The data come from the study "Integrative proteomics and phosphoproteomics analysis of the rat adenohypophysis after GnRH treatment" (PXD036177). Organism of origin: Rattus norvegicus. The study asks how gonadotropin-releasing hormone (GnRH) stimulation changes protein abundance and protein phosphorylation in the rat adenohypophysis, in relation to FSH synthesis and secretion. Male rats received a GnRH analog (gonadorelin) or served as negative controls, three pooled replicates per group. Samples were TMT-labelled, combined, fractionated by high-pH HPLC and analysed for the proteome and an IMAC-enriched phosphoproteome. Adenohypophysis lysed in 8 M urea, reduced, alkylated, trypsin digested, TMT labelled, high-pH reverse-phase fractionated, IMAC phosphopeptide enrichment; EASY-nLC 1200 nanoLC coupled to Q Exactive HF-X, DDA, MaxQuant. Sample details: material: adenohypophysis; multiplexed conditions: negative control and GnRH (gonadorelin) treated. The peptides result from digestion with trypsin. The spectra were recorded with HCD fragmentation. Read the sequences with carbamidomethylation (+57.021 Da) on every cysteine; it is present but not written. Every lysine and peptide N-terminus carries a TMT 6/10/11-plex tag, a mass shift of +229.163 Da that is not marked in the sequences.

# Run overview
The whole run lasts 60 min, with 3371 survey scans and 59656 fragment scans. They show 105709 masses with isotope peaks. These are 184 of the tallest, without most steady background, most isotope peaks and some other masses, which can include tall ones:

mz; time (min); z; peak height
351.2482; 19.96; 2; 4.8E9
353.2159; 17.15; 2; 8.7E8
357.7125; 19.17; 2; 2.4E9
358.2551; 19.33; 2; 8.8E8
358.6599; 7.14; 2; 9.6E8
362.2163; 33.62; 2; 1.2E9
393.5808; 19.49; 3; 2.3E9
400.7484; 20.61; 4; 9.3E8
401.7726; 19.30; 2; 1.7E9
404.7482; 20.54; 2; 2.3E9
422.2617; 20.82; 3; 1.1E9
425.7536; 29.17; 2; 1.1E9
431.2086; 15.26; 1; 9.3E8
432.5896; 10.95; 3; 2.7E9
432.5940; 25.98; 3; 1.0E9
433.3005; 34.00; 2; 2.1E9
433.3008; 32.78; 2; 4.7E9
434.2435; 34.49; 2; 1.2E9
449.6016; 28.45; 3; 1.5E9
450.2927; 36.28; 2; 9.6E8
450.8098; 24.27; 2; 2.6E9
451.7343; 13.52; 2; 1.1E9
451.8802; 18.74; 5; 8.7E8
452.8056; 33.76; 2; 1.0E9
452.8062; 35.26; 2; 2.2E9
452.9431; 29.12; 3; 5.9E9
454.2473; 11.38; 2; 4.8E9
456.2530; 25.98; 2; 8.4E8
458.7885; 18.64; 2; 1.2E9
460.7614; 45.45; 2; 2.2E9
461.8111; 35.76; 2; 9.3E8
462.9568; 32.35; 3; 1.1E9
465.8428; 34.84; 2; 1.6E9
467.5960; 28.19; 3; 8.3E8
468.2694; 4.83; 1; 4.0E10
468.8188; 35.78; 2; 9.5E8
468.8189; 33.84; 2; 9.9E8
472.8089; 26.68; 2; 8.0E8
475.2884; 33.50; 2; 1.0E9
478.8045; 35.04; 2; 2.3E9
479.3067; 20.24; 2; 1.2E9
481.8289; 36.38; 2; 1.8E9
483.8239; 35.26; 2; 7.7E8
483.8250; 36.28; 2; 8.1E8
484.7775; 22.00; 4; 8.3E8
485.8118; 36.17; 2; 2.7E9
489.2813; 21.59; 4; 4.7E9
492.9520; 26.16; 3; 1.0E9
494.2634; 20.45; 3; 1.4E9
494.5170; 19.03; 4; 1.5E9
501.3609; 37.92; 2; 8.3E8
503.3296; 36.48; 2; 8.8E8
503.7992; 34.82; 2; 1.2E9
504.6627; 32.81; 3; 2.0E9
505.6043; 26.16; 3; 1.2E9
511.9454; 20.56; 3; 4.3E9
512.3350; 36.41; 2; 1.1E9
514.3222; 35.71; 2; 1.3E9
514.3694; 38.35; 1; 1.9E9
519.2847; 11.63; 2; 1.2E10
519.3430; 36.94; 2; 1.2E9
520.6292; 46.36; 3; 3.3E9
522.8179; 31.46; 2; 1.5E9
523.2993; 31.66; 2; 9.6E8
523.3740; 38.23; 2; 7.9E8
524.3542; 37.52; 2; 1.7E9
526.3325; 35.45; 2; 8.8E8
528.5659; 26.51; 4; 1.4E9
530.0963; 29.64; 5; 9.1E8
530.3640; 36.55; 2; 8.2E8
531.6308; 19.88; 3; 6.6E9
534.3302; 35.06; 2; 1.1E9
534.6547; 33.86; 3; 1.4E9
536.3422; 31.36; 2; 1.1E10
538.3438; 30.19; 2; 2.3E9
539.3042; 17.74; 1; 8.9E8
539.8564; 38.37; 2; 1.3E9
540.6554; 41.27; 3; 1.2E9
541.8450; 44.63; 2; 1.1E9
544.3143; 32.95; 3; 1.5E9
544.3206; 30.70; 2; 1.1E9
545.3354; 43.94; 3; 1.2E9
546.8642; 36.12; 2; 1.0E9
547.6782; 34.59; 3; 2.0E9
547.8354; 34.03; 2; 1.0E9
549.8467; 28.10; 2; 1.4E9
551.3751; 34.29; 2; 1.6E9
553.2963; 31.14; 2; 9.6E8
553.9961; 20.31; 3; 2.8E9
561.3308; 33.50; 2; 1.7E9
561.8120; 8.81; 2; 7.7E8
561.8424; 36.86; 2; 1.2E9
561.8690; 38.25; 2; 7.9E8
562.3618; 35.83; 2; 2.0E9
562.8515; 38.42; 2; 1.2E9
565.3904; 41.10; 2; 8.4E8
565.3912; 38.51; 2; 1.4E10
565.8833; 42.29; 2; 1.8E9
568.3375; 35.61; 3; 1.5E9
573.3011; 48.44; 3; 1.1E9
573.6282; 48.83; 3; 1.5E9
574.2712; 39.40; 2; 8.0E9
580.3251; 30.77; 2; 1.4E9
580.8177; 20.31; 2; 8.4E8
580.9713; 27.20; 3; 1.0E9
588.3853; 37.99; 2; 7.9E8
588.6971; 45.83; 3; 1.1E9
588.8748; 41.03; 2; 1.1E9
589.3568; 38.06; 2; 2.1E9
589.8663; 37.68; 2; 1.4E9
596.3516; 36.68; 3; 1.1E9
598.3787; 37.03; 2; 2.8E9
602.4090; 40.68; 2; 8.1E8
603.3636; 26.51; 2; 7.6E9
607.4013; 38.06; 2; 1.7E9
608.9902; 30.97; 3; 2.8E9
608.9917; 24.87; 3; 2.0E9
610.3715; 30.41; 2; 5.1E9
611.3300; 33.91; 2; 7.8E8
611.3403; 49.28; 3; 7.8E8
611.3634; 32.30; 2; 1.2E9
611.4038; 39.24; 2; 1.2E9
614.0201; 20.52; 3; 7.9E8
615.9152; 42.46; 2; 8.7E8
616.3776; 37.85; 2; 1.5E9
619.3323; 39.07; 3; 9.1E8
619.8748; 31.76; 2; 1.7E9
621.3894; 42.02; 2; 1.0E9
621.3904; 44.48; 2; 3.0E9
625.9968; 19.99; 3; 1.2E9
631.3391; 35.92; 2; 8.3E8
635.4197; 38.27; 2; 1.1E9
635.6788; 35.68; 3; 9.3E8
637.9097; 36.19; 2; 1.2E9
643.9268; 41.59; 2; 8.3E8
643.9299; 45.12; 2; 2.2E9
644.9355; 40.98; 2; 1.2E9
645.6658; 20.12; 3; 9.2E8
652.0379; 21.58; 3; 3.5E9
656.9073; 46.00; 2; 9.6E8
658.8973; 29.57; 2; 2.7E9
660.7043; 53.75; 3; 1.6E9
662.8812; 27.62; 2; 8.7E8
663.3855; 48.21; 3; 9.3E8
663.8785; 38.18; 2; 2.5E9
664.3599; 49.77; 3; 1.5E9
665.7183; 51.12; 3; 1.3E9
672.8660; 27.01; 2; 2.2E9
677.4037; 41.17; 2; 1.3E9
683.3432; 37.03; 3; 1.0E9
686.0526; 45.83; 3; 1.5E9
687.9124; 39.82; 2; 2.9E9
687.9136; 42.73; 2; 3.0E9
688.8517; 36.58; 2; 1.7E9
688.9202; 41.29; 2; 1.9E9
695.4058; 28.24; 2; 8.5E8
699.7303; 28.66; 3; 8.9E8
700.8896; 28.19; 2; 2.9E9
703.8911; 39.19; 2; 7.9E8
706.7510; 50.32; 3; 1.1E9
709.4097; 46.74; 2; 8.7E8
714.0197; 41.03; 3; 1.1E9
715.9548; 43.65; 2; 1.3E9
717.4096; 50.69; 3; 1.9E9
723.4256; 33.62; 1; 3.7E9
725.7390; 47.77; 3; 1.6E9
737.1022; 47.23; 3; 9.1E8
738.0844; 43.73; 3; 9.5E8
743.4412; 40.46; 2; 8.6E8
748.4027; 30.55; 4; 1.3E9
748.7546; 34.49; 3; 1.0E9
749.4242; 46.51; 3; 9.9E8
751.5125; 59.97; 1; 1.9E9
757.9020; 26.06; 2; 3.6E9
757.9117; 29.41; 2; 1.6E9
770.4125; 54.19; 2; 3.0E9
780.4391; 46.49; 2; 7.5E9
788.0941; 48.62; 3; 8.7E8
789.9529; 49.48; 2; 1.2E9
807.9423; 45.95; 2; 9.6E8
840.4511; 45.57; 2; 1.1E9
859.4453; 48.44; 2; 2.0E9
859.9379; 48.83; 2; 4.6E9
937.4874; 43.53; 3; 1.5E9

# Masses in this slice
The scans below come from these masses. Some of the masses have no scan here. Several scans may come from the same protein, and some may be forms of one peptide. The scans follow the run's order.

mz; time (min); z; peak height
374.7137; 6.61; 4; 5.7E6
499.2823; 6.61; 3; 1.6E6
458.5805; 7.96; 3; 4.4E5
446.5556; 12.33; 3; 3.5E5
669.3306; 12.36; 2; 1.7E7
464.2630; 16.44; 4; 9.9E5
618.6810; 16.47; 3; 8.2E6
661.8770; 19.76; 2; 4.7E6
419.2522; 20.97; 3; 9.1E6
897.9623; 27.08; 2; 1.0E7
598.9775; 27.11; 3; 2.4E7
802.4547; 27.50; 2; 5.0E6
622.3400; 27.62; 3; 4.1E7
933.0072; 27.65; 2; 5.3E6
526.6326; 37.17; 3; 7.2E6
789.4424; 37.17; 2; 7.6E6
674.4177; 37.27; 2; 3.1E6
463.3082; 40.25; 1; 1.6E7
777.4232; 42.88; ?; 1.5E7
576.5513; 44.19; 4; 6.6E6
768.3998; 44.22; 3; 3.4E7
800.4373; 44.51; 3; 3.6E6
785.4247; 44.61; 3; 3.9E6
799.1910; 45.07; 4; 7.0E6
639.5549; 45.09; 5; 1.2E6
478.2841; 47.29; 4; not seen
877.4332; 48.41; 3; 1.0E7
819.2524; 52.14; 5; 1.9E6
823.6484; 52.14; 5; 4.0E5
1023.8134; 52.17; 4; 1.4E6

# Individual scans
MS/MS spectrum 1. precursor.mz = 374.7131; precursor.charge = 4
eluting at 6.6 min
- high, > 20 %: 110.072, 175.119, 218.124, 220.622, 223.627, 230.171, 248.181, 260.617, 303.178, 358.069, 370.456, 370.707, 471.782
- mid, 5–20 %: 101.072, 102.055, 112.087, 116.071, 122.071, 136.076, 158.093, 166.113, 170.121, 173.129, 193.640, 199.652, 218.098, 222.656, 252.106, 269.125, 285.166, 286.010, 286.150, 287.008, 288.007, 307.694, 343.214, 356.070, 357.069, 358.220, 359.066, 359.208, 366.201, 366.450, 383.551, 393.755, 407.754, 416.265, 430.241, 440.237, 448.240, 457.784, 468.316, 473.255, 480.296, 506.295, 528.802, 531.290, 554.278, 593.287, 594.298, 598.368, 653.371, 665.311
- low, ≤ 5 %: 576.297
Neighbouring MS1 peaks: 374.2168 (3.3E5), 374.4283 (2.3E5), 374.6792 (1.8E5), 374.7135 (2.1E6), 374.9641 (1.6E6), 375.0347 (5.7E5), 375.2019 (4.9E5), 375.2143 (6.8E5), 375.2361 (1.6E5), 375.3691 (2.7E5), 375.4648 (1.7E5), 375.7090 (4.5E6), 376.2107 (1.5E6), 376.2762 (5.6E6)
Putative IDs:
* RVETVQNHQR [0.99]
From: Intraflagellar transport protein 81 homolog (Ift81, P83829)
Annotation:
y1	175.119
y2	303.178
y3	440.237
y3^2+	220.622
y4	554.278
b1^2+	193.640
b3^2+	307.694
b4^2+	358.220
b5^2+	407.754
b6^2+	471.782
b7^2+	528.802
y1-NH3	158.093
y2-H2O	285.166
y2-NH3	286.150
y5-NH3	665.311
b2-NH3	468.316
parent-NH3^4+	370.456
imm Q	101.072
imm E	102.055
imm H	110.072
imm R-NH3	112.087
cleaved tag	230.171
parent-NH3^4+ isotope	370.707

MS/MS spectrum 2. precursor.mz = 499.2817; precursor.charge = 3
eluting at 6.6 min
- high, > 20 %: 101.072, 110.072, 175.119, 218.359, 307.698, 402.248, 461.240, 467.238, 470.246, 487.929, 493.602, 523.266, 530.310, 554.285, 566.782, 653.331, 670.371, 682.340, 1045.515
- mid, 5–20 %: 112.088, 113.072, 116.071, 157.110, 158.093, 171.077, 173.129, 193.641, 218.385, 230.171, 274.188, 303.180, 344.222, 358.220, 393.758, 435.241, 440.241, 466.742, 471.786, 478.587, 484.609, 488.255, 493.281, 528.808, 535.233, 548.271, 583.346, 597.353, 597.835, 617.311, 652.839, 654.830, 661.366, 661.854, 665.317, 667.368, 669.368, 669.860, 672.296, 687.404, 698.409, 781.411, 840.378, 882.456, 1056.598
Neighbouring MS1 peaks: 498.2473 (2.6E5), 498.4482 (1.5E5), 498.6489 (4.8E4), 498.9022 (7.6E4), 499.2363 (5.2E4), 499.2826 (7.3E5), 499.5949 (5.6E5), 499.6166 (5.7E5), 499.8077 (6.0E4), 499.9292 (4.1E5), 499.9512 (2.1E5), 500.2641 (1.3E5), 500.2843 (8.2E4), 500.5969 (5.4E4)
The same neutral mass as scan 1, at another charge and at about the same time. The peaks in common include scan 1's b3^2+, b4^2+, b6^2+, b7^2+, y1, y2, y3 and y4.
Putative IDs:
* RVETVQNHQR [0.99]
From: Intraflagellar transport protein 81 homolog (Ift81, P83829)
Annotation:
y1	175.119
y2	303.180
y3	440.241
y4	554.285
y5	682.340
y6	781.411
y7	882.456
b1^2+	193.641
b3^2+	307.698
b4^2+	358.220
b6^2+	471.786
b7	1056.598
b7^2+	528.808
b9^2+	661.366
y1-H2O	157.110
y1-NH3	158.093
y5-NH3	665.317
b3-NH3	597.353
b4-NH3	698.409
parent-H2O^3+	493.281
parent-NH3^3+	493.602
imm Q	101.072
imm H	110.072
imm R-NH3	112.088
cleaved tag	230.171

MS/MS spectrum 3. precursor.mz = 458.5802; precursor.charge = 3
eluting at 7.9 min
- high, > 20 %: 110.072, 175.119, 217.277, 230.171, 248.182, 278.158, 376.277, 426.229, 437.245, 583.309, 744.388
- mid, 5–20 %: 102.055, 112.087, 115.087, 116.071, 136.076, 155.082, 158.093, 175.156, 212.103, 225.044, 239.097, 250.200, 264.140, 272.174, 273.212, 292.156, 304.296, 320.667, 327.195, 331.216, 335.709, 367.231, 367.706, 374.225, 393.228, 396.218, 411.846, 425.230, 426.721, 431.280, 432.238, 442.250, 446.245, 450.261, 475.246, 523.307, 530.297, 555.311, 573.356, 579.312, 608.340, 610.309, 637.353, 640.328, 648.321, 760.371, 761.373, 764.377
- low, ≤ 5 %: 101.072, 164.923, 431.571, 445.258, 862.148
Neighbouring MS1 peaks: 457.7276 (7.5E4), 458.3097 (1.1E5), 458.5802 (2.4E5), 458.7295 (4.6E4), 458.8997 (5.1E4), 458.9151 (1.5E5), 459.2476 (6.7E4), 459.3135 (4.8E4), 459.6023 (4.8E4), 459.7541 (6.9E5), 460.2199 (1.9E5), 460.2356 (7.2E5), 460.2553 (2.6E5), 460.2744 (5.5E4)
Putative IDs:
* ESHGPNM[Oxidation]K [0.99]
From: Intraflagellar transport protein 81 homolog (Ift81, P83829)
Annotation:
y1	376.277
y2	523.307
y3	637.353
y4^2+	367.706
y5^2+	396.218
b2	446.245
b3	583.309
b3^2+	292.156
b4	640.328
b4^2+	320.667
y3-CH4SO	573.356
y4-CH4SO^2+	335.709
a1	331.216
a3	555.311
parent-CH4SO^3+	437.245
imm E	102.055
imm H	110.072
cleaved tag	230.171

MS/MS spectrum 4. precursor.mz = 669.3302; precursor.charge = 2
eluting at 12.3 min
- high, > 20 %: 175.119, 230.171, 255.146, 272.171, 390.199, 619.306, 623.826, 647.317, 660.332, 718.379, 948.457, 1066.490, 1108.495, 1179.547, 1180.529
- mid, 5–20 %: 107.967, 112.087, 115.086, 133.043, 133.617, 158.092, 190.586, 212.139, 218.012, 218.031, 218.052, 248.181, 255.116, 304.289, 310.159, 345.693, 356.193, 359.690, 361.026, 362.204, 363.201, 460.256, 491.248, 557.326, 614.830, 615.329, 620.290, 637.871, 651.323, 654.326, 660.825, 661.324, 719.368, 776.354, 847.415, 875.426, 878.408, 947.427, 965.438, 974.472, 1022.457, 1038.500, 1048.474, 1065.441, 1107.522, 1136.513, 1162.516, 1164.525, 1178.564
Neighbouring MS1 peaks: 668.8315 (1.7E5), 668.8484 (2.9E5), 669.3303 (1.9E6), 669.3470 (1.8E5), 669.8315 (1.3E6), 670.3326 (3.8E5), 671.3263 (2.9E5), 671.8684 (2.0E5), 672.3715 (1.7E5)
Putative IDs:
* CTQVCSTPR [0.99]
From: Kinectin 1 (Ktn1, A0A8I6A4W2)
Annotation:
y1	175.119
y2	272.171
y4	460.256
y5	620.290
y7	847.415
y8	948.457
b1	390.199
b2	491.248
b3	619.306
b4	718.379
b5	878.408
b6	965.438
b7	1066.490
y1-NH3	158.092
y2-NH3	255.146
y3-NH3	356.193
b6-H2O	947.427
b7-H2O	1048.474
a1	362.204
parent-H2O^2+	660.332
parent-NH3^2+	660.825
imm R-NH3	112.087
imm C(cam)	133.043
cleaved tag	230.171
parent-NH3^2+ isotope	661.324

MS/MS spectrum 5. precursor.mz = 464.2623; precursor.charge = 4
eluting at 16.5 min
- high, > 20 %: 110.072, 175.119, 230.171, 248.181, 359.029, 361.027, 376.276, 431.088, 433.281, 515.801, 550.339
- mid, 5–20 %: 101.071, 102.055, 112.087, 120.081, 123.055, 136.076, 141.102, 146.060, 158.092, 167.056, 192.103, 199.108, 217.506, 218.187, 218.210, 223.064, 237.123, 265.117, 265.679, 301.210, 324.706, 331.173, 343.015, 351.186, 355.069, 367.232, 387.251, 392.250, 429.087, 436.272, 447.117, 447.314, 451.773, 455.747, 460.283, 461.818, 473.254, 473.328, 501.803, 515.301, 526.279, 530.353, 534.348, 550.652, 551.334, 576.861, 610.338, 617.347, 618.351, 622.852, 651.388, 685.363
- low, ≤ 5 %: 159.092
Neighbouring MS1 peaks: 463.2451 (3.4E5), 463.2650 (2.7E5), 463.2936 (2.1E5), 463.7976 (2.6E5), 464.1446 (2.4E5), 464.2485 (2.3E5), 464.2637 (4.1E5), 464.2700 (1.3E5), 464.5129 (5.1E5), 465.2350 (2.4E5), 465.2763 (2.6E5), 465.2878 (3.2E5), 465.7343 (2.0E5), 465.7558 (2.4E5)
Putative IDs:
* GKEEQVDSM[Oxidation]K [0.90]
From: Kinectin 1 (Ktn1, A0A8I6A4W2)
Annotation:
y1	376.276
y3	610.338
b3^2+	387.251
b4^2+	451.773
b5^2+	515.801
b7^2+	622.852
imm Q	101.071
imm E	102.055
cleaved tag	230.171

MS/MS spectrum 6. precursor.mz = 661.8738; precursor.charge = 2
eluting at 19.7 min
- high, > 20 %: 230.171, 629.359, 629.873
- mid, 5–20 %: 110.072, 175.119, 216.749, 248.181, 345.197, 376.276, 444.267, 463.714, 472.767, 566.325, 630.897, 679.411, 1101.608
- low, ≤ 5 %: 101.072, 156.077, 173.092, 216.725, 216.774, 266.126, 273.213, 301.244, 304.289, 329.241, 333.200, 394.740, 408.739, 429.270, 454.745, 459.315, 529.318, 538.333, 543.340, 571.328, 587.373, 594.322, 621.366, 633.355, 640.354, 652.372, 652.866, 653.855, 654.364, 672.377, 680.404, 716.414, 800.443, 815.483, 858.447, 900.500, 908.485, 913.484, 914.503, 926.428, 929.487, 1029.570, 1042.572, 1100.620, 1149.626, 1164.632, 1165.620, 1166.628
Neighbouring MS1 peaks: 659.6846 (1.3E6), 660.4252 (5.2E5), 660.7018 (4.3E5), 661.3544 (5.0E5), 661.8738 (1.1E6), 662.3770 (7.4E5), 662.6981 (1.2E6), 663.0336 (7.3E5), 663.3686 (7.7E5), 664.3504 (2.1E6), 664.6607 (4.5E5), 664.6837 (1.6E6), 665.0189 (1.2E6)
Putative IDs:
* DVVEQM[Oxidation]K [0.85]
From: Kinectin 1 (Ktn1, A0A8I6A4W2)
Annotation:
y1	376.276
b1	345.197
b2	444.267
b3	543.340
b4	672.377
b5	800.443
y2-CH4SO	459.315
y3-CH4SO	587.373
y4-CH4SO	716.414
y5-CH4SO	815.483
b4-H2O	654.364
parent-CH4SO^2+	629.873
parent-H2O^2+	652.866
imm Q	101.072
cleaved tag	230.171

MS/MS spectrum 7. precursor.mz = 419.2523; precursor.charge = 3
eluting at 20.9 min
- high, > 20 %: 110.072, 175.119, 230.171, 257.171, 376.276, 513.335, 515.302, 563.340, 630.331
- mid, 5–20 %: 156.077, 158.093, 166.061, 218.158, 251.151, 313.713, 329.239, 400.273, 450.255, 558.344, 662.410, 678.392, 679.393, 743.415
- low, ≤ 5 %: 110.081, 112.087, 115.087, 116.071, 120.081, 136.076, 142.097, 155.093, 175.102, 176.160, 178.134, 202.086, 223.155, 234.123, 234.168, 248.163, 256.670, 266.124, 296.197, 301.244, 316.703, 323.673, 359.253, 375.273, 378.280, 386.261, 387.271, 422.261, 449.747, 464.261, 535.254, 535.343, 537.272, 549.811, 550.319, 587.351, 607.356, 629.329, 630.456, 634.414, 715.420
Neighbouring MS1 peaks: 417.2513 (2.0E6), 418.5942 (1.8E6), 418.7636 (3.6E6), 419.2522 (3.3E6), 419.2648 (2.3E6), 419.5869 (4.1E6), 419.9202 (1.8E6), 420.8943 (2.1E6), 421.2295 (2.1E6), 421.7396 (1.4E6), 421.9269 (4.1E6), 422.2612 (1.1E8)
Putative IDs:
* VADDLHK [0.99]
From: Kinectin 1 (Ktn1, A0A8I6A4W2)
Annotation:
y1	376.276
y2	513.335
y2^2+	257.171
y3^2+	313.713
y6^2+	464.261
b1	329.239
b2	400.273
b3	515.302
b4	630.331
b5	743.415
y1-NH3	359.253
a1	301.244
a5	715.420
internal LH-CO	223.155
internal LH	251.151
imm H	110.072
cleaved tag	230.171

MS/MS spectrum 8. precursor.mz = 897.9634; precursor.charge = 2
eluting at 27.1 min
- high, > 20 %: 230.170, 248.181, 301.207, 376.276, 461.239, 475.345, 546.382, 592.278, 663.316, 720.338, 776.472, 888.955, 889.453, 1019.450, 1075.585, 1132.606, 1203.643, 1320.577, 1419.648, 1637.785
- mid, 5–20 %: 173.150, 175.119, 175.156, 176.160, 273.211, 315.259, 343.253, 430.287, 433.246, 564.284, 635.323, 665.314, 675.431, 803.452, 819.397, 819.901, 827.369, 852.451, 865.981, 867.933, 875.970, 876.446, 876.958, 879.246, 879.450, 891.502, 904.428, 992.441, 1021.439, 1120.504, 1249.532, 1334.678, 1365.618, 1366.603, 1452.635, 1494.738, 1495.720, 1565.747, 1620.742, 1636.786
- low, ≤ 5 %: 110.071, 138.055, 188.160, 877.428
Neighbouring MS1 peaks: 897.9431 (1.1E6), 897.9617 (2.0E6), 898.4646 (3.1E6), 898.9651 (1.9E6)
Putative IDs:
* ACMAGPSDTEAVK [0.99]
From: Kinectin 1 (Ktn1, A0A8I6A4W2)
Annotation:
y1	376.276
y2	475.345
y3	546.382
y4	675.431
y5	776.472
y6	891.502
y8	1075.585
y9	1132.606
y10	1203.643
y11	1334.678
b1	301.207
b2	461.239
b3	592.278
b4	663.316
b5	720.338
b7	904.428
b8	1019.450
b9	1120.504
b10	1249.532
b11	1320.577
b12	1419.648
a1	273.211
a2	433.246
a3	564.284
a4	635.323
parent-H2O^2+	888.955
parent-NH3^2+	889.453
cleaved tag	230.170

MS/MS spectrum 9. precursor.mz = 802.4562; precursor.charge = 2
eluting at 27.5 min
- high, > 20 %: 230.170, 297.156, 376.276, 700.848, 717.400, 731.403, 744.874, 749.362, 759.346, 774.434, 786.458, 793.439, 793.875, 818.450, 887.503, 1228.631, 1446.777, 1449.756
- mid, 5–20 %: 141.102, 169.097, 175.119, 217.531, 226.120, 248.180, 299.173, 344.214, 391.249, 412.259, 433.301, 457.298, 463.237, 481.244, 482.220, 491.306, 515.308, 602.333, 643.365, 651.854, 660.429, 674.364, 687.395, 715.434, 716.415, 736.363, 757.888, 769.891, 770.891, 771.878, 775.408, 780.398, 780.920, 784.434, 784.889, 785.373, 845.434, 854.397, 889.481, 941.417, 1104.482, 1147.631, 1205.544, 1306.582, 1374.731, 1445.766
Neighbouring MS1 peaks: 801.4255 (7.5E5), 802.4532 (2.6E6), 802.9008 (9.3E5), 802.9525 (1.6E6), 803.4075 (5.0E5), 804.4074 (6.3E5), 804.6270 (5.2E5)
Putative IDs:
* NITEQENLGK [0.99]
From: Intraflagellar transport protein 81 homolog (Ift81, P83829)
Annotation:
y1	376.276
y2	433.301
y4	660.429
y8	1147.631
b1	344.214
b2	457.298
b4	687.395
b9	1228.631
parent-H2O^2+	793.439
cleaved tag	230.170

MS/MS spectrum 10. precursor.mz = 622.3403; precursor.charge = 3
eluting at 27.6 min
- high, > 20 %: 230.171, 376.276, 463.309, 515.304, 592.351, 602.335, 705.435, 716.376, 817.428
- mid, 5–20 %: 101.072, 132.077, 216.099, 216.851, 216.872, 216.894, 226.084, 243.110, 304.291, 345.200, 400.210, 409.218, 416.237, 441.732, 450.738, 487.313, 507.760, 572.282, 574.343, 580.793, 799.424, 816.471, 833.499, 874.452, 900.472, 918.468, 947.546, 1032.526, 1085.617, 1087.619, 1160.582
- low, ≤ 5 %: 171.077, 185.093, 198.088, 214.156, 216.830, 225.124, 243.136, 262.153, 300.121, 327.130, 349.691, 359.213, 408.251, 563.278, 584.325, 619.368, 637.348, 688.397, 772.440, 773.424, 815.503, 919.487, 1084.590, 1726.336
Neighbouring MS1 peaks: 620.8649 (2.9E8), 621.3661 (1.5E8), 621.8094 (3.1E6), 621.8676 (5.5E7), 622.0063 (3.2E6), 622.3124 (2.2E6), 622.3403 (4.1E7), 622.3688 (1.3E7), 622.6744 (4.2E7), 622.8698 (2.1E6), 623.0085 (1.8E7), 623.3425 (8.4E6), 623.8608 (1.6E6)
Putative IDs:
* DAVSNTTNQLESK [0.99]
From: Kinectin 1 (Ktn1, A0A8I6A4W2)
Annotation:
y1	376.276
y2	463.309
y3	592.351
y4	705.435
y5	833.499
y6	947.546
b1	345.200
b2	416.237
b3	515.304
b4	602.335
b5	716.376
b6	817.428
b7	918.468
b8	1032.526
b9	1160.582
y3-H2O	574.343
y4-NH3	688.397
y5-NH3	816.471
y5-H2O^2+	408.251
b4-H2O	584.325
b6-H2O	799.424
b7-H2O	900.472
a3	487.313
internal NT-H2O	198.088
internal NT	216.099
internal LE-H2O	225.124
internal NQ	243.110
internal LE	243.136
imm Q	101.072
cleaved tag	230.171

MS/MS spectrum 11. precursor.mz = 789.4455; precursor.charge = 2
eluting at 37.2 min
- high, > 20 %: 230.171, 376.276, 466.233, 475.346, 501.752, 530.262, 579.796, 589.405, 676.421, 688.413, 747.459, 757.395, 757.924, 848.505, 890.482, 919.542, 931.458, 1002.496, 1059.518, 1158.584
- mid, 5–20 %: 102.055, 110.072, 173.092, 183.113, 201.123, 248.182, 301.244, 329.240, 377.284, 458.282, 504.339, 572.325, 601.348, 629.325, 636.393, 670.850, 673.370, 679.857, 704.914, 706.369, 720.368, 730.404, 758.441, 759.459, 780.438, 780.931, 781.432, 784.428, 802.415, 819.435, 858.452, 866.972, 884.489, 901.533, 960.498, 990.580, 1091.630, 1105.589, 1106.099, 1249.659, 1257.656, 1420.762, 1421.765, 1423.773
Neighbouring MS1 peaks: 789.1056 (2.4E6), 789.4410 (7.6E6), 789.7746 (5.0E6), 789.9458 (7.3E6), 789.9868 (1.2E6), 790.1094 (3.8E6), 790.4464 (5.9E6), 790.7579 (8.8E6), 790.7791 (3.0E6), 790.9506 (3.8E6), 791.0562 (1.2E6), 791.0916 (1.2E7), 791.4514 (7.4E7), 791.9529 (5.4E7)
Putative IDs:
* VEMVMAPSQK [0.98]
From: Kinectin 1 (Ktn1, A0A8I6A4W2)
Annotation:
y1	376.276
y2	504.339
y4	688.413
y5	759.459
y9	1249.659
b1	329.240
b2	458.282
b5	819.435
b6	890.482
a1	301.244
parent-H2O^2+	780.438
parent-NH3^2+	780.931
imm E	102.055
cleaved tag	230.171
parent-NH3^2+ isotope	781.432

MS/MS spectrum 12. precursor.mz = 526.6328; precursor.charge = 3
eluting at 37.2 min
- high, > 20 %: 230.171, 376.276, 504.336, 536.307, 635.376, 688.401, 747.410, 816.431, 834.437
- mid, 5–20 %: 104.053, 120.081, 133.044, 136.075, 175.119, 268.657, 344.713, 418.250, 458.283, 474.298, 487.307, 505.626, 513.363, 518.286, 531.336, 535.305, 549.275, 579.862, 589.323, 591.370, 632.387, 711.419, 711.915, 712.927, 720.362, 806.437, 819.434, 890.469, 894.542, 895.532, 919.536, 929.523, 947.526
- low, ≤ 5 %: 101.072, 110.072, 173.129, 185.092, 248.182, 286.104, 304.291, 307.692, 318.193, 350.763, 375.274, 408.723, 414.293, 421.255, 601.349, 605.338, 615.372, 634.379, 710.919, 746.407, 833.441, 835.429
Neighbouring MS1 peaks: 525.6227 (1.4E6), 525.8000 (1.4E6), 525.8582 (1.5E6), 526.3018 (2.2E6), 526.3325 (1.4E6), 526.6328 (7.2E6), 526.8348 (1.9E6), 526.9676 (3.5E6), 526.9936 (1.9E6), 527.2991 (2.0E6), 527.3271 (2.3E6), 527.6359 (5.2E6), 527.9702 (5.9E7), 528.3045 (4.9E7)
The same neutral mass as scan 11, in a different charge state and at about the same time. Recurring here: that scan's b2, b5, b6, y1 and y2.
Putative IDs:
* VEMVMAPSQK [0.99]
From: Kinectin 1 (Ktn1, A0A8I6A4W2)
Annotation:
y1	376.276
y2	504.336
y3	591.370
y4^2+	344.713
b2	458.283
b3	589.323
b5	819.434
b6	890.469
y2-NH3	487.307
imm Q	101.072
imm M	104.053
cleaved tag	230.171

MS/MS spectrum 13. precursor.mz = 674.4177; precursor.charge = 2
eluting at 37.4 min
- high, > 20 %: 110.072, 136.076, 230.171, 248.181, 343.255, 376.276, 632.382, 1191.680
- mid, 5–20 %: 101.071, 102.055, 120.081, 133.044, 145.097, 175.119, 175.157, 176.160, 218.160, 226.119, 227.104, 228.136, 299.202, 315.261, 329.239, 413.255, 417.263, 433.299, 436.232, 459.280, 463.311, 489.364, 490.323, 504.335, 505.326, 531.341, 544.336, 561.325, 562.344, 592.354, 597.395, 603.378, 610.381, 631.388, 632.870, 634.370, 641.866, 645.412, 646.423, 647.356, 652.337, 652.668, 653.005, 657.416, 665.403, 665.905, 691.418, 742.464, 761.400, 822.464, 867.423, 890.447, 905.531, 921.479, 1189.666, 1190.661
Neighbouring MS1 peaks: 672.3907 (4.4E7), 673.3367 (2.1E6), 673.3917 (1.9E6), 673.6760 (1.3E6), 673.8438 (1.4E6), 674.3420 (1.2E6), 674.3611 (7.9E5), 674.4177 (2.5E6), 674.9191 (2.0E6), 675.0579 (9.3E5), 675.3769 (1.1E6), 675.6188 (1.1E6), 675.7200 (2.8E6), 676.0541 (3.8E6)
Putative IDs:
* LNSLVSEK [0.99]
From: Intraflagellar transport protein 81 homolog (Ift81, P83829)
Annotation:
y1	376.276
y2	505.326
y3	592.354
y4	691.418
b1	343.255
b3	544.336
b4	657.416
a1	315.261
parent-H2O^2+	665.403
parent-NH3^2+	665.905
imm E	102.055
cleaved tag	230.171

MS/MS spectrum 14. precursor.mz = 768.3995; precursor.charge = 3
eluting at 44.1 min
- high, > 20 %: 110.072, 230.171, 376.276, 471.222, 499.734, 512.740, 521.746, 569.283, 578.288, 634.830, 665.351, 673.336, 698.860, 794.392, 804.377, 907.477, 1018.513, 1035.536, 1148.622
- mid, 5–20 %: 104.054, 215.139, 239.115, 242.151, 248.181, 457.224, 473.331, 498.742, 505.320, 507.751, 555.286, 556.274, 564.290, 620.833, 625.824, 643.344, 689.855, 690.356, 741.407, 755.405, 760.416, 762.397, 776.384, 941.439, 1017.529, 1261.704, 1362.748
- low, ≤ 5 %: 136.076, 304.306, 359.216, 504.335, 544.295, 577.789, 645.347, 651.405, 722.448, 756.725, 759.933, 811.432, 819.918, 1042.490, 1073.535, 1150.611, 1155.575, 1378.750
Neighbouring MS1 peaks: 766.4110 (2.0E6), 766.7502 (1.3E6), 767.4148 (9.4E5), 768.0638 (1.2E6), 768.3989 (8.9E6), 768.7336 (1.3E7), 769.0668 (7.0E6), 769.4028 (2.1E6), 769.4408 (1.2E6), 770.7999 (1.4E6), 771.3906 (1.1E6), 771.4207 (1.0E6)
Putative IDs:
* EANEMHTLLQLECEK [0.99]
From: Kinectin 1 (Ktn1, A0A8I6A4W2)
Annotation:
y1	376.276
y2	505.320
y3	665.351
y4	794.392
y5	907.477
y6	1035.536
y7	1148.622
y8	1261.704
y9	1362.748
b1	359.216
b3	544.295
b4	673.336
b5	804.377
b6	941.439
b6^2+	471.222
b7	1042.490
b7^2+	521.746
b8	1155.575
b8^2+	578.288
b9^2+	634.830
b10^2+	698.860
b11^2+	755.405
b12^2+	819.918
y4-H2O	776.384
y6-H2O	1017.529
y6-NH3	1018.513
y10-H2O^2+	741.407
b7-H2O^2+	512.740
b8-H2O^2+	569.283
b9-H2O^2+	625.824
b10-H2O^2+	689.855
a4	645.347
parent-H2O^3+	762.397
internal TL	215.139
internal HT	239.115
internal LQ	242.151
imm M	104.054
imm H	110.072
cleaved tag	230.171
b10-H2O^2+ isotope	690.356

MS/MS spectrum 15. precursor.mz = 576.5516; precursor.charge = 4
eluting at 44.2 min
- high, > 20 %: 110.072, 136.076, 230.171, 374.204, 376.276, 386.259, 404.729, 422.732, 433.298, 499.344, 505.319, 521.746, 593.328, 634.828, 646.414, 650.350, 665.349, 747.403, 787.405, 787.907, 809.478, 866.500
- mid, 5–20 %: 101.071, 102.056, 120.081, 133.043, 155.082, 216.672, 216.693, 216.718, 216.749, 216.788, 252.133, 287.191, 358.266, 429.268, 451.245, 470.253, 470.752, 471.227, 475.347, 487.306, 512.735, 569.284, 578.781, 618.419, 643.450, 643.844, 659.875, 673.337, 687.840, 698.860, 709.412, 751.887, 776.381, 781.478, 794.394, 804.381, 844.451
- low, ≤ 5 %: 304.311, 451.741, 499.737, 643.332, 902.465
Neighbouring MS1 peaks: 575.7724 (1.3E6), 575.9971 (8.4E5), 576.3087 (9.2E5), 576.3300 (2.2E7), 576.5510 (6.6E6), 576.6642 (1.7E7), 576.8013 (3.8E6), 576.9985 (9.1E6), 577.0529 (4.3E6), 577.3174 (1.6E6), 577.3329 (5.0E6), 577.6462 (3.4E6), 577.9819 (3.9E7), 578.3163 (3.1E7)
The same neutral mass as scan 14, in a different charge state and at about the same time. The peaks in common include that scan's b6^2+, b7^2+, b9^2+, b10^2+, y1, y2, y3 and y4.
Putative IDs:
* EANEMHTLLQLECEK [0.99]
From: Kinectin 1 (Ktn1, A0A8I6A4W2)
Annotation:
y1	376.276
y2	505.319
y3	665.349
y4	794.394
b4	673.337
b5	804.381
b6^2+	471.227
b7^2+	521.746
b9^2+	634.828
b10^2+	698.860
y1-H2O	358.266
y2-H2O	487.306
y4-H2O	776.381
b7-H2O^2+	512.735
b8-H2O^2+	569.284
imm Q	101.071
imm E	102.056
imm H	110.072
imm C(cam)	133.043
cleaved tag	230.171

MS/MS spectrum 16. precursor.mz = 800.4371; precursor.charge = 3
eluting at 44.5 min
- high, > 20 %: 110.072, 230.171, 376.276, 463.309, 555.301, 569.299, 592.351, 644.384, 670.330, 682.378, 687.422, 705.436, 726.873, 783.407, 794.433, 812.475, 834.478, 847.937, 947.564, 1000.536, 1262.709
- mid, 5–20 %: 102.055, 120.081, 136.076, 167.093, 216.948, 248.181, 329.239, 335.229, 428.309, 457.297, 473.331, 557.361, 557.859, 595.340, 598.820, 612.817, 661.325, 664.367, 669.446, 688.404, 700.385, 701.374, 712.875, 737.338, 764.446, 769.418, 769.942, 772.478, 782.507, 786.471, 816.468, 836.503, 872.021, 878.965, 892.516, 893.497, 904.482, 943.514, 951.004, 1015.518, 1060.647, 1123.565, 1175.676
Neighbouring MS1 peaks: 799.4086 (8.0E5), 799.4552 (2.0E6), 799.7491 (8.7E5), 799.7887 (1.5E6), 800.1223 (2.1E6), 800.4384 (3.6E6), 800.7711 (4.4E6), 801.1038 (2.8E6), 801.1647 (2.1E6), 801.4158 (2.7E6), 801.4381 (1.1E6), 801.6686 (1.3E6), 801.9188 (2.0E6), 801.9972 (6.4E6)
Putative IDs:
* VVSEPAMGHSDLLELESK [0.99]
From: Intraflagellar transport protein 81 homolog (Ift81, P83829)
Annotation:
y1	376.276
y2	463.309
y3	592.351
y4	705.436
y5	834.478
y6	947.564
y7	1060.647
y8	1175.676
y9	1262.709
y10^2+	700.385
b1	329.239
b2	428.309
b4	644.384
b6	812.475
b7	943.514
b8	1000.536
b9^2+	569.299
b10^2+	612.817
b11^2+	670.330
b12^2+	726.873
b14^2+	847.937
b15^2+	904.482
y4-H2O	687.422
y4-NH3	688.404
y5-H2O	816.468
b11-H2O^2+	661.325
parent-H2O^3+	794.433
imm E	102.055
imm H	110.072
cleaved tag	230.171

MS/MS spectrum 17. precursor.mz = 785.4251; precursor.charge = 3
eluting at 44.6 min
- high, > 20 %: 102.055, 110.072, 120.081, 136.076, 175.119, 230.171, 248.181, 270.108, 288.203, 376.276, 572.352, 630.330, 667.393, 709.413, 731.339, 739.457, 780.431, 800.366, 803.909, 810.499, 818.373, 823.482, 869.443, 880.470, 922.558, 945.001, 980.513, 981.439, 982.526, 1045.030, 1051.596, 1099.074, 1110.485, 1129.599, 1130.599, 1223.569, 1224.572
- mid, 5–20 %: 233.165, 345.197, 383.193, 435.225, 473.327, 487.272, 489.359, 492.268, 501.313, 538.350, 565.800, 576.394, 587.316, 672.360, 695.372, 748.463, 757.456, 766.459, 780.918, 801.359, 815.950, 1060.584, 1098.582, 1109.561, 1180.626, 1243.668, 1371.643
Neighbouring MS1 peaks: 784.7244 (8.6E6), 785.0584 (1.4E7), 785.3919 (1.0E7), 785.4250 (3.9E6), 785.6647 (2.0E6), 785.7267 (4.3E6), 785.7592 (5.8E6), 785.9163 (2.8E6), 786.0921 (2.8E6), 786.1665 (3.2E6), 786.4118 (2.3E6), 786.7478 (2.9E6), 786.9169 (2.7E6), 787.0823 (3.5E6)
Putative IDs:
* DISAMEEEKDQLMK [0.60]
* DEEKM[Oxidation]EIQEMQLK [0.10]
From: Intraflagellar transport protein 81 homolog (Ift81, P83829), if the peptide is right
Annotation for the leading candidate:
y1	376.276
y4	748.463
b1	345.197
b10^2+	803.909
imm E	102.055
cleaved tag	230.171
Likely also present: QEEDSYEIFICHANVIR [z=3] - y1 175.119, y2 288.203, b2 487.272, y4 501.313, y5 572.352, y6 709.413, b4 731.339, b5 818.373, y7 869.443, b6 981.439, y8 982.526, b7 1110.485, y9 1129.599, b8 1223.569

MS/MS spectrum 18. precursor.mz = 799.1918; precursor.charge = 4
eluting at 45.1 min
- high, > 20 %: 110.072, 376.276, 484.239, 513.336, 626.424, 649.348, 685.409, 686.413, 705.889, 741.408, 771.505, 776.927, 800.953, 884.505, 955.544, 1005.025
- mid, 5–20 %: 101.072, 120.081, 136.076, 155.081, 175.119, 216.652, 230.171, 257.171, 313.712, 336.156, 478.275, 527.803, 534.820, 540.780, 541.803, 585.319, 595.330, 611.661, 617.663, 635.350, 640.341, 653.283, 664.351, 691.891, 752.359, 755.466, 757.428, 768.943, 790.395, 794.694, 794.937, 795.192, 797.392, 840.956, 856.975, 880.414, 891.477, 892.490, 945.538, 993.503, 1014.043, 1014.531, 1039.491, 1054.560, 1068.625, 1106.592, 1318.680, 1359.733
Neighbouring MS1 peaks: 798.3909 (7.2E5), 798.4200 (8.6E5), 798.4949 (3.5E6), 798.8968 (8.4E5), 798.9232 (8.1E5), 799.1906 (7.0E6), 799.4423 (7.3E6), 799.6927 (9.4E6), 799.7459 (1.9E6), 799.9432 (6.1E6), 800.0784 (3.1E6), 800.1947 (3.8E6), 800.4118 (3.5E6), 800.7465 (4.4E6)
Putative IDs:
* AQIQQFHSQIAAQTSASVLAEELHK [0.99]
From: Kinectin 1 (Ktn1, A0A8I6A4W2)
Annotation:
y1	376.276
y2	513.336
y2^2+	257.171
y3	626.424
y3^2+	313.712
y4	755.466
y5	884.505
y6	955.544
y6^2+	478.275
y7	1068.625
y7^2+	534.820
y12^2+	757.428
y14^2+	856.975
y15^2+	892.490
y15^3+	595.330
b6	945.538
b7^2+	541.803
b8^2+	585.319
b9^2+	649.348
b10^2+	705.889
b11^2+	741.408
b12^2+	776.927
b13^2+	840.956
b14^2+	891.477
b9-H2O^2+	640.341
b17-H2O^2+	1005.025
b18-H2O^2+	1054.560
parent-H2O^4+	794.694
parent-NH3^4+	794.937
imm Q	101.072
imm H	110.072
imm F	120.081
cleaved tag	230.171
parent-NH3^4+ isotope	795.192

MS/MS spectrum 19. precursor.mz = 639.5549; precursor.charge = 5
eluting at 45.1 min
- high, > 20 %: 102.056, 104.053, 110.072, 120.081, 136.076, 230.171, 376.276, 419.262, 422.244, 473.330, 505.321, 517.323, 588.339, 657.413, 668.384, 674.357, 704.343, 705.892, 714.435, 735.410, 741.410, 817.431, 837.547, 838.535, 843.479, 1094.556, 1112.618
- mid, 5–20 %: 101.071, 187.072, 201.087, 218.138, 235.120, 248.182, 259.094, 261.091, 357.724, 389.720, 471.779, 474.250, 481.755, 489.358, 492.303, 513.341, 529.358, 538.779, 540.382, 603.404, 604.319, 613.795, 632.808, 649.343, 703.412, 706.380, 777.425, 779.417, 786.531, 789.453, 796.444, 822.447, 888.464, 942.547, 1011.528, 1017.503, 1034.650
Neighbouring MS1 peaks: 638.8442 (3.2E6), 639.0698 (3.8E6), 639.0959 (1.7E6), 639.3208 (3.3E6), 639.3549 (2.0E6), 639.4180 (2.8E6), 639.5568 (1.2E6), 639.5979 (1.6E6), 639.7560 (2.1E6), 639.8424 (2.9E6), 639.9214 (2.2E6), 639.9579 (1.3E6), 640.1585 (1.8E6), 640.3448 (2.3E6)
Same neutral mass as scan 18, at another charge and at about the same time. The peaks in common include that scan's b9^2+, b10^2+, b11^2+, y1 and y2.
Putative IDs:
* AQIQQFHSQIAAQTSASVLAEELHK [0.60]
From: Kinectin 1 (Ktn1, A0A8I6A4W2), if the peptide is right
Annotation:
y1	376.276
y2	513.341
b9^2+	649.343
b10^2+	705.892
b11^2+	741.410
imm Q	101.071
imm E	102.056
imm H	110.072
imm F	120.081
cleaved tag	230.171
Likely also present: SQDSGIAEMEELPVPHNIK [z=4] - y3 603.404, b5 704.343, b6 817.431, b7 888.464, b8 1017.503

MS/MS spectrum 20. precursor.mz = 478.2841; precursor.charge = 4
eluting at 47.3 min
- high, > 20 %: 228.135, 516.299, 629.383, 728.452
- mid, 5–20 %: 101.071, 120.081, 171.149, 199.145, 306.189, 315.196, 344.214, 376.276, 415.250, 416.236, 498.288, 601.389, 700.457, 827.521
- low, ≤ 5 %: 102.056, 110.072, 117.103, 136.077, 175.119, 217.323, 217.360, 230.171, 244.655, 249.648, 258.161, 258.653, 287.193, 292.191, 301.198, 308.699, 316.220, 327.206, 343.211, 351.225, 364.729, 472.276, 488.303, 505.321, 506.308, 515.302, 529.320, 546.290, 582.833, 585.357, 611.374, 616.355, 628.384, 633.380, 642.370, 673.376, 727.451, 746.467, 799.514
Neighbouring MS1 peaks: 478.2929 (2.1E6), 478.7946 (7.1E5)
Putative IDs:
* GELSGLLHQLQEK [0.99]
From: Kinectin 1 (Ktn1, A0A8I6A4W2)
Annotation:
y1	376.276
y2	505.321
y3	633.380
y4	746.467
b1	287.193
b2	416.236
b3	529.320
b4	616.355
b5	673.376
b9^2+	582.833
y4-H2O	728.452
y4-H2O^2+	364.729
imm Q	101.071
imm E	102.056
imm H	110.072
cleaved tag	230.171

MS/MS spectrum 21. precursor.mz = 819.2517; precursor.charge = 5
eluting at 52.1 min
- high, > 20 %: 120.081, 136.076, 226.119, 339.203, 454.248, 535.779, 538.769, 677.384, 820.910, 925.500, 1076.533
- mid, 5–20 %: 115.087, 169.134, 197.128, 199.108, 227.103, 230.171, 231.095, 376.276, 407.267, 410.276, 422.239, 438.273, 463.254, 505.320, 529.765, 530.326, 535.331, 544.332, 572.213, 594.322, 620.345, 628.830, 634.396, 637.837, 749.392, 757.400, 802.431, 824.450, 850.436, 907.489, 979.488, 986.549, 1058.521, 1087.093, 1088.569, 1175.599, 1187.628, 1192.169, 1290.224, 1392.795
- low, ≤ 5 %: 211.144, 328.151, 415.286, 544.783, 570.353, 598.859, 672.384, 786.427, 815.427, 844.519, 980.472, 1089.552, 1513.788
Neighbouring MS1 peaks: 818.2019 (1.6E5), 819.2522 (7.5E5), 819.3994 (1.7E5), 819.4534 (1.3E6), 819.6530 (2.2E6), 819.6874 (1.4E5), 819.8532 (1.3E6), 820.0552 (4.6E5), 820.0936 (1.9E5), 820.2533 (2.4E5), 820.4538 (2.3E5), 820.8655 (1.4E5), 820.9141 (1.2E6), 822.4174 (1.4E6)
Putative IDs:
* AASAFFTYVSLNQEGKPLPVPQLVPETEDEK [0.99]
From: Cytosolic acyl coenzyme A thioester hydrolase (Acot7, Q64559)
Annotation:
y1	376.276
y2	505.320
y3	620.345
y4	749.392
y5	850.436
y6	979.488
y7	1076.533
y7^2+	538.769
y8	1175.599
y11	1513.788
y11^2+	757.400
b5	677.384
b6	824.450
b7	925.500
b8	1088.569
b9	1187.628
b16^2+	1087.093
b18^2+	1192.169
b20^2+	1290.224
y7-H2O	1058.521
y7-H2O^2+	529.765
b7-H2O	907.489
internal PV-CO	169.134
internal PV	197.128
internal PE-CO	199.108
internal PL	211.144
internal PQ	226.119
internal PE	227.103
internal PET	328.151
internal PQL	339.203
internal PLPV	407.267
internal GK	415.286
internal PVPQ	422.239
internal VPQL	438.273
internal YVSL	463.254
internal EGK	544.332
internal PVPQLV	634.396
internal QEGK	672.384
imm F	120.081
imm Y	136.076
cleaved tag	230.171

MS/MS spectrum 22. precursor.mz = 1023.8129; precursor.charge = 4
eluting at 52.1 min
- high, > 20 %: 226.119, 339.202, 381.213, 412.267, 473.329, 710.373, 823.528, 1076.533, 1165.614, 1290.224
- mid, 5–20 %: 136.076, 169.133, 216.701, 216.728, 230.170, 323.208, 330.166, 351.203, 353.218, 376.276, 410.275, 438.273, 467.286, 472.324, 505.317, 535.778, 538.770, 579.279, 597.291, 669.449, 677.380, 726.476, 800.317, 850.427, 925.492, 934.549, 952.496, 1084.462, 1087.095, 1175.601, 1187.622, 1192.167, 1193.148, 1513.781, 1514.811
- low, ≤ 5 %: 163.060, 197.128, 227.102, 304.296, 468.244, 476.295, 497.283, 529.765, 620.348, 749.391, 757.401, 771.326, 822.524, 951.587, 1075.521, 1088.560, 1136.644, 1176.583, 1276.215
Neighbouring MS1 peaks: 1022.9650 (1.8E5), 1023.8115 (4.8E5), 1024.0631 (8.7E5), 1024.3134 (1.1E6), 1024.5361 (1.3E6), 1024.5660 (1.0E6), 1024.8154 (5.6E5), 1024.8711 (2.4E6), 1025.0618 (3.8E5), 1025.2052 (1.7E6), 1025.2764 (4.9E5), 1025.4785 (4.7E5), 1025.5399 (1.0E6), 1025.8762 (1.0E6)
Same neutral mass as scan 21, at another charge and at about the same time. Shared peaks include scan 21's y3, y4, y5, y7, y7^2+, y8, y11 and y11^2+.
Putative IDs:
* AASAFFTYVSLNQEGKPLPVPQLVPETEDEK [0.90]
From: Cytosolic acyl coenzyme A thioester hydrolase (Acot7, Q64559)
Annotation:
y1	376.276
y2	505.317
y3	620.348
y4	749.391
y5	850.427
y7	1076.533
y7^2+	538.770
y8	1175.601
y11	1513.781
y11^2+	757.401
b5	677.380
b7	925.492
b8	1088.560
b9	1187.622
b16^2+	1087.095
b18^2+	1192.167
b20^2+	1290.224
y7-H2O^2+	529.765
internal PQL	339.202
internal VPQL	438.273
imm Y	136.076
cleaved tag	230.170

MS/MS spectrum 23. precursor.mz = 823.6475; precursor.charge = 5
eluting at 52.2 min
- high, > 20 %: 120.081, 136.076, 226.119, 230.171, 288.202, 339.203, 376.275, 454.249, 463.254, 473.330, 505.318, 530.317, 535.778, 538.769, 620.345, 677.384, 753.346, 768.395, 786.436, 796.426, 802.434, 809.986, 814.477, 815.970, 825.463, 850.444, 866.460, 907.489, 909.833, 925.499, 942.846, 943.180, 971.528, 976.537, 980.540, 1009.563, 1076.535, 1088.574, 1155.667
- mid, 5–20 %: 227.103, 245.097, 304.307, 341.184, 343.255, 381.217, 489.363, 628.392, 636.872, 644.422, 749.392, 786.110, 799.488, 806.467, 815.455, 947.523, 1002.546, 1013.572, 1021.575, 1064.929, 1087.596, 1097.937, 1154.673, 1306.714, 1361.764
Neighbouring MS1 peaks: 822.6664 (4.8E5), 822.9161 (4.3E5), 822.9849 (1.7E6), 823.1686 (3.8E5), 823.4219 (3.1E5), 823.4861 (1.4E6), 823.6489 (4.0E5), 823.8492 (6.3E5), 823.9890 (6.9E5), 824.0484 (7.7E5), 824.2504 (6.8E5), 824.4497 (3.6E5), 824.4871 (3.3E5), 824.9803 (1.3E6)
Putative IDs: no reliable match

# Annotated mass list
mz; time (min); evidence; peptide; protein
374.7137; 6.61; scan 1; RVETVQNHQR; Ift81
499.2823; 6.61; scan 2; RVETVQNHQR; Ift81
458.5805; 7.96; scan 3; ESHGPNM[Oxidation]K; Ift81
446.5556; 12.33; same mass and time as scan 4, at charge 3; CTQVCSTPR; Ktn1
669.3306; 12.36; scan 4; CTQVCSTPR; Ktn1
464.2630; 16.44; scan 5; GKEEQVDSM[Oxidation]K; Ktn1
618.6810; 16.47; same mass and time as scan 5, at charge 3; GKEEQVDSM[Oxidation]K; Ktn1
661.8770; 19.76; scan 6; DVVEQM[Oxidation]K; Ktn1
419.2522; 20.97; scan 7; VADDLHK; Ktn1
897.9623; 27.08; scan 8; ACMAGPSDTEAVK; Ktn1
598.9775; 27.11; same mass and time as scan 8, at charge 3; ACMAGPSDTEAVK; Ktn1
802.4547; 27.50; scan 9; NITEQENLGK; Ift81
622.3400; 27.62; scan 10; DAVSNTTNQLESK; Ktn1
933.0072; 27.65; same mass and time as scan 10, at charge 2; DAVSNTTNQLESK; Ktn1
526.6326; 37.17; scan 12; VEMVMAPSQK; Ktn1
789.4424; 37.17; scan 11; VEMVMAPSQK; Ktn1
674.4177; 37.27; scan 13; LNSLVSEK; Ift81
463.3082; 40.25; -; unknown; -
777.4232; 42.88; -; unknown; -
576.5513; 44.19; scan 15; EANEMHTLLQLECEK; Ktn1
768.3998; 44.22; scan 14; EANEMHTLLQLECEK; Ktn1
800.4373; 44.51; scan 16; VVSEPAMGHSDLLELESK; Ift81
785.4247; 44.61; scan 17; DISAMEEEKDQLMK (uncertain); Ift81, if the peptide is right
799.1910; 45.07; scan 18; AQIQQFHSQIAAQTSASVLAEELHK; Ktn1
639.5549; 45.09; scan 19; AQIQQFHSQIAAQTSASVLAEELHK (uncertain); Ktn1, if the peptide is right
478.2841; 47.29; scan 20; GELSGLLHQLQEK; Ktn1
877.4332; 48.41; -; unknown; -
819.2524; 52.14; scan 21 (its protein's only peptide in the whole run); AASAFFTYVSLNQEGKPLPVPQLVPETEDEK; Acot7 (rests on one peptide)
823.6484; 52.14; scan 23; unknown; -
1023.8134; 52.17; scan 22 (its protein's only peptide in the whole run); AASAFFTYVSLNQEGKPLPVPQLVPETEDEK; Acot7 (rests on one peptide)

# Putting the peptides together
- Scans 1, 2, 3, 9, 13 and 16: 5 peptides of Intraflagellar transport protein 81 homolog (Ift81, P83829). These scans cover residues 195-204, 298-315, 493-500, 606-615 and 626-633 of its 675 residues. Scan 17 may belong here too.
- Scans 4, 5, 6, 7, 8, 10, 11, 12, 14, 15, 18 and 20: 10 peptides of Kinectin 1 (Ktn1, A0A8I6A4W2). These scans cover residues 181-190, 327-339, 433-445, 585-609, 730-736, 873-882, 894-902, 1078-1090, 1098-1112 and 1253-1259 of its 1325 residues. Scan 19 may belong here too.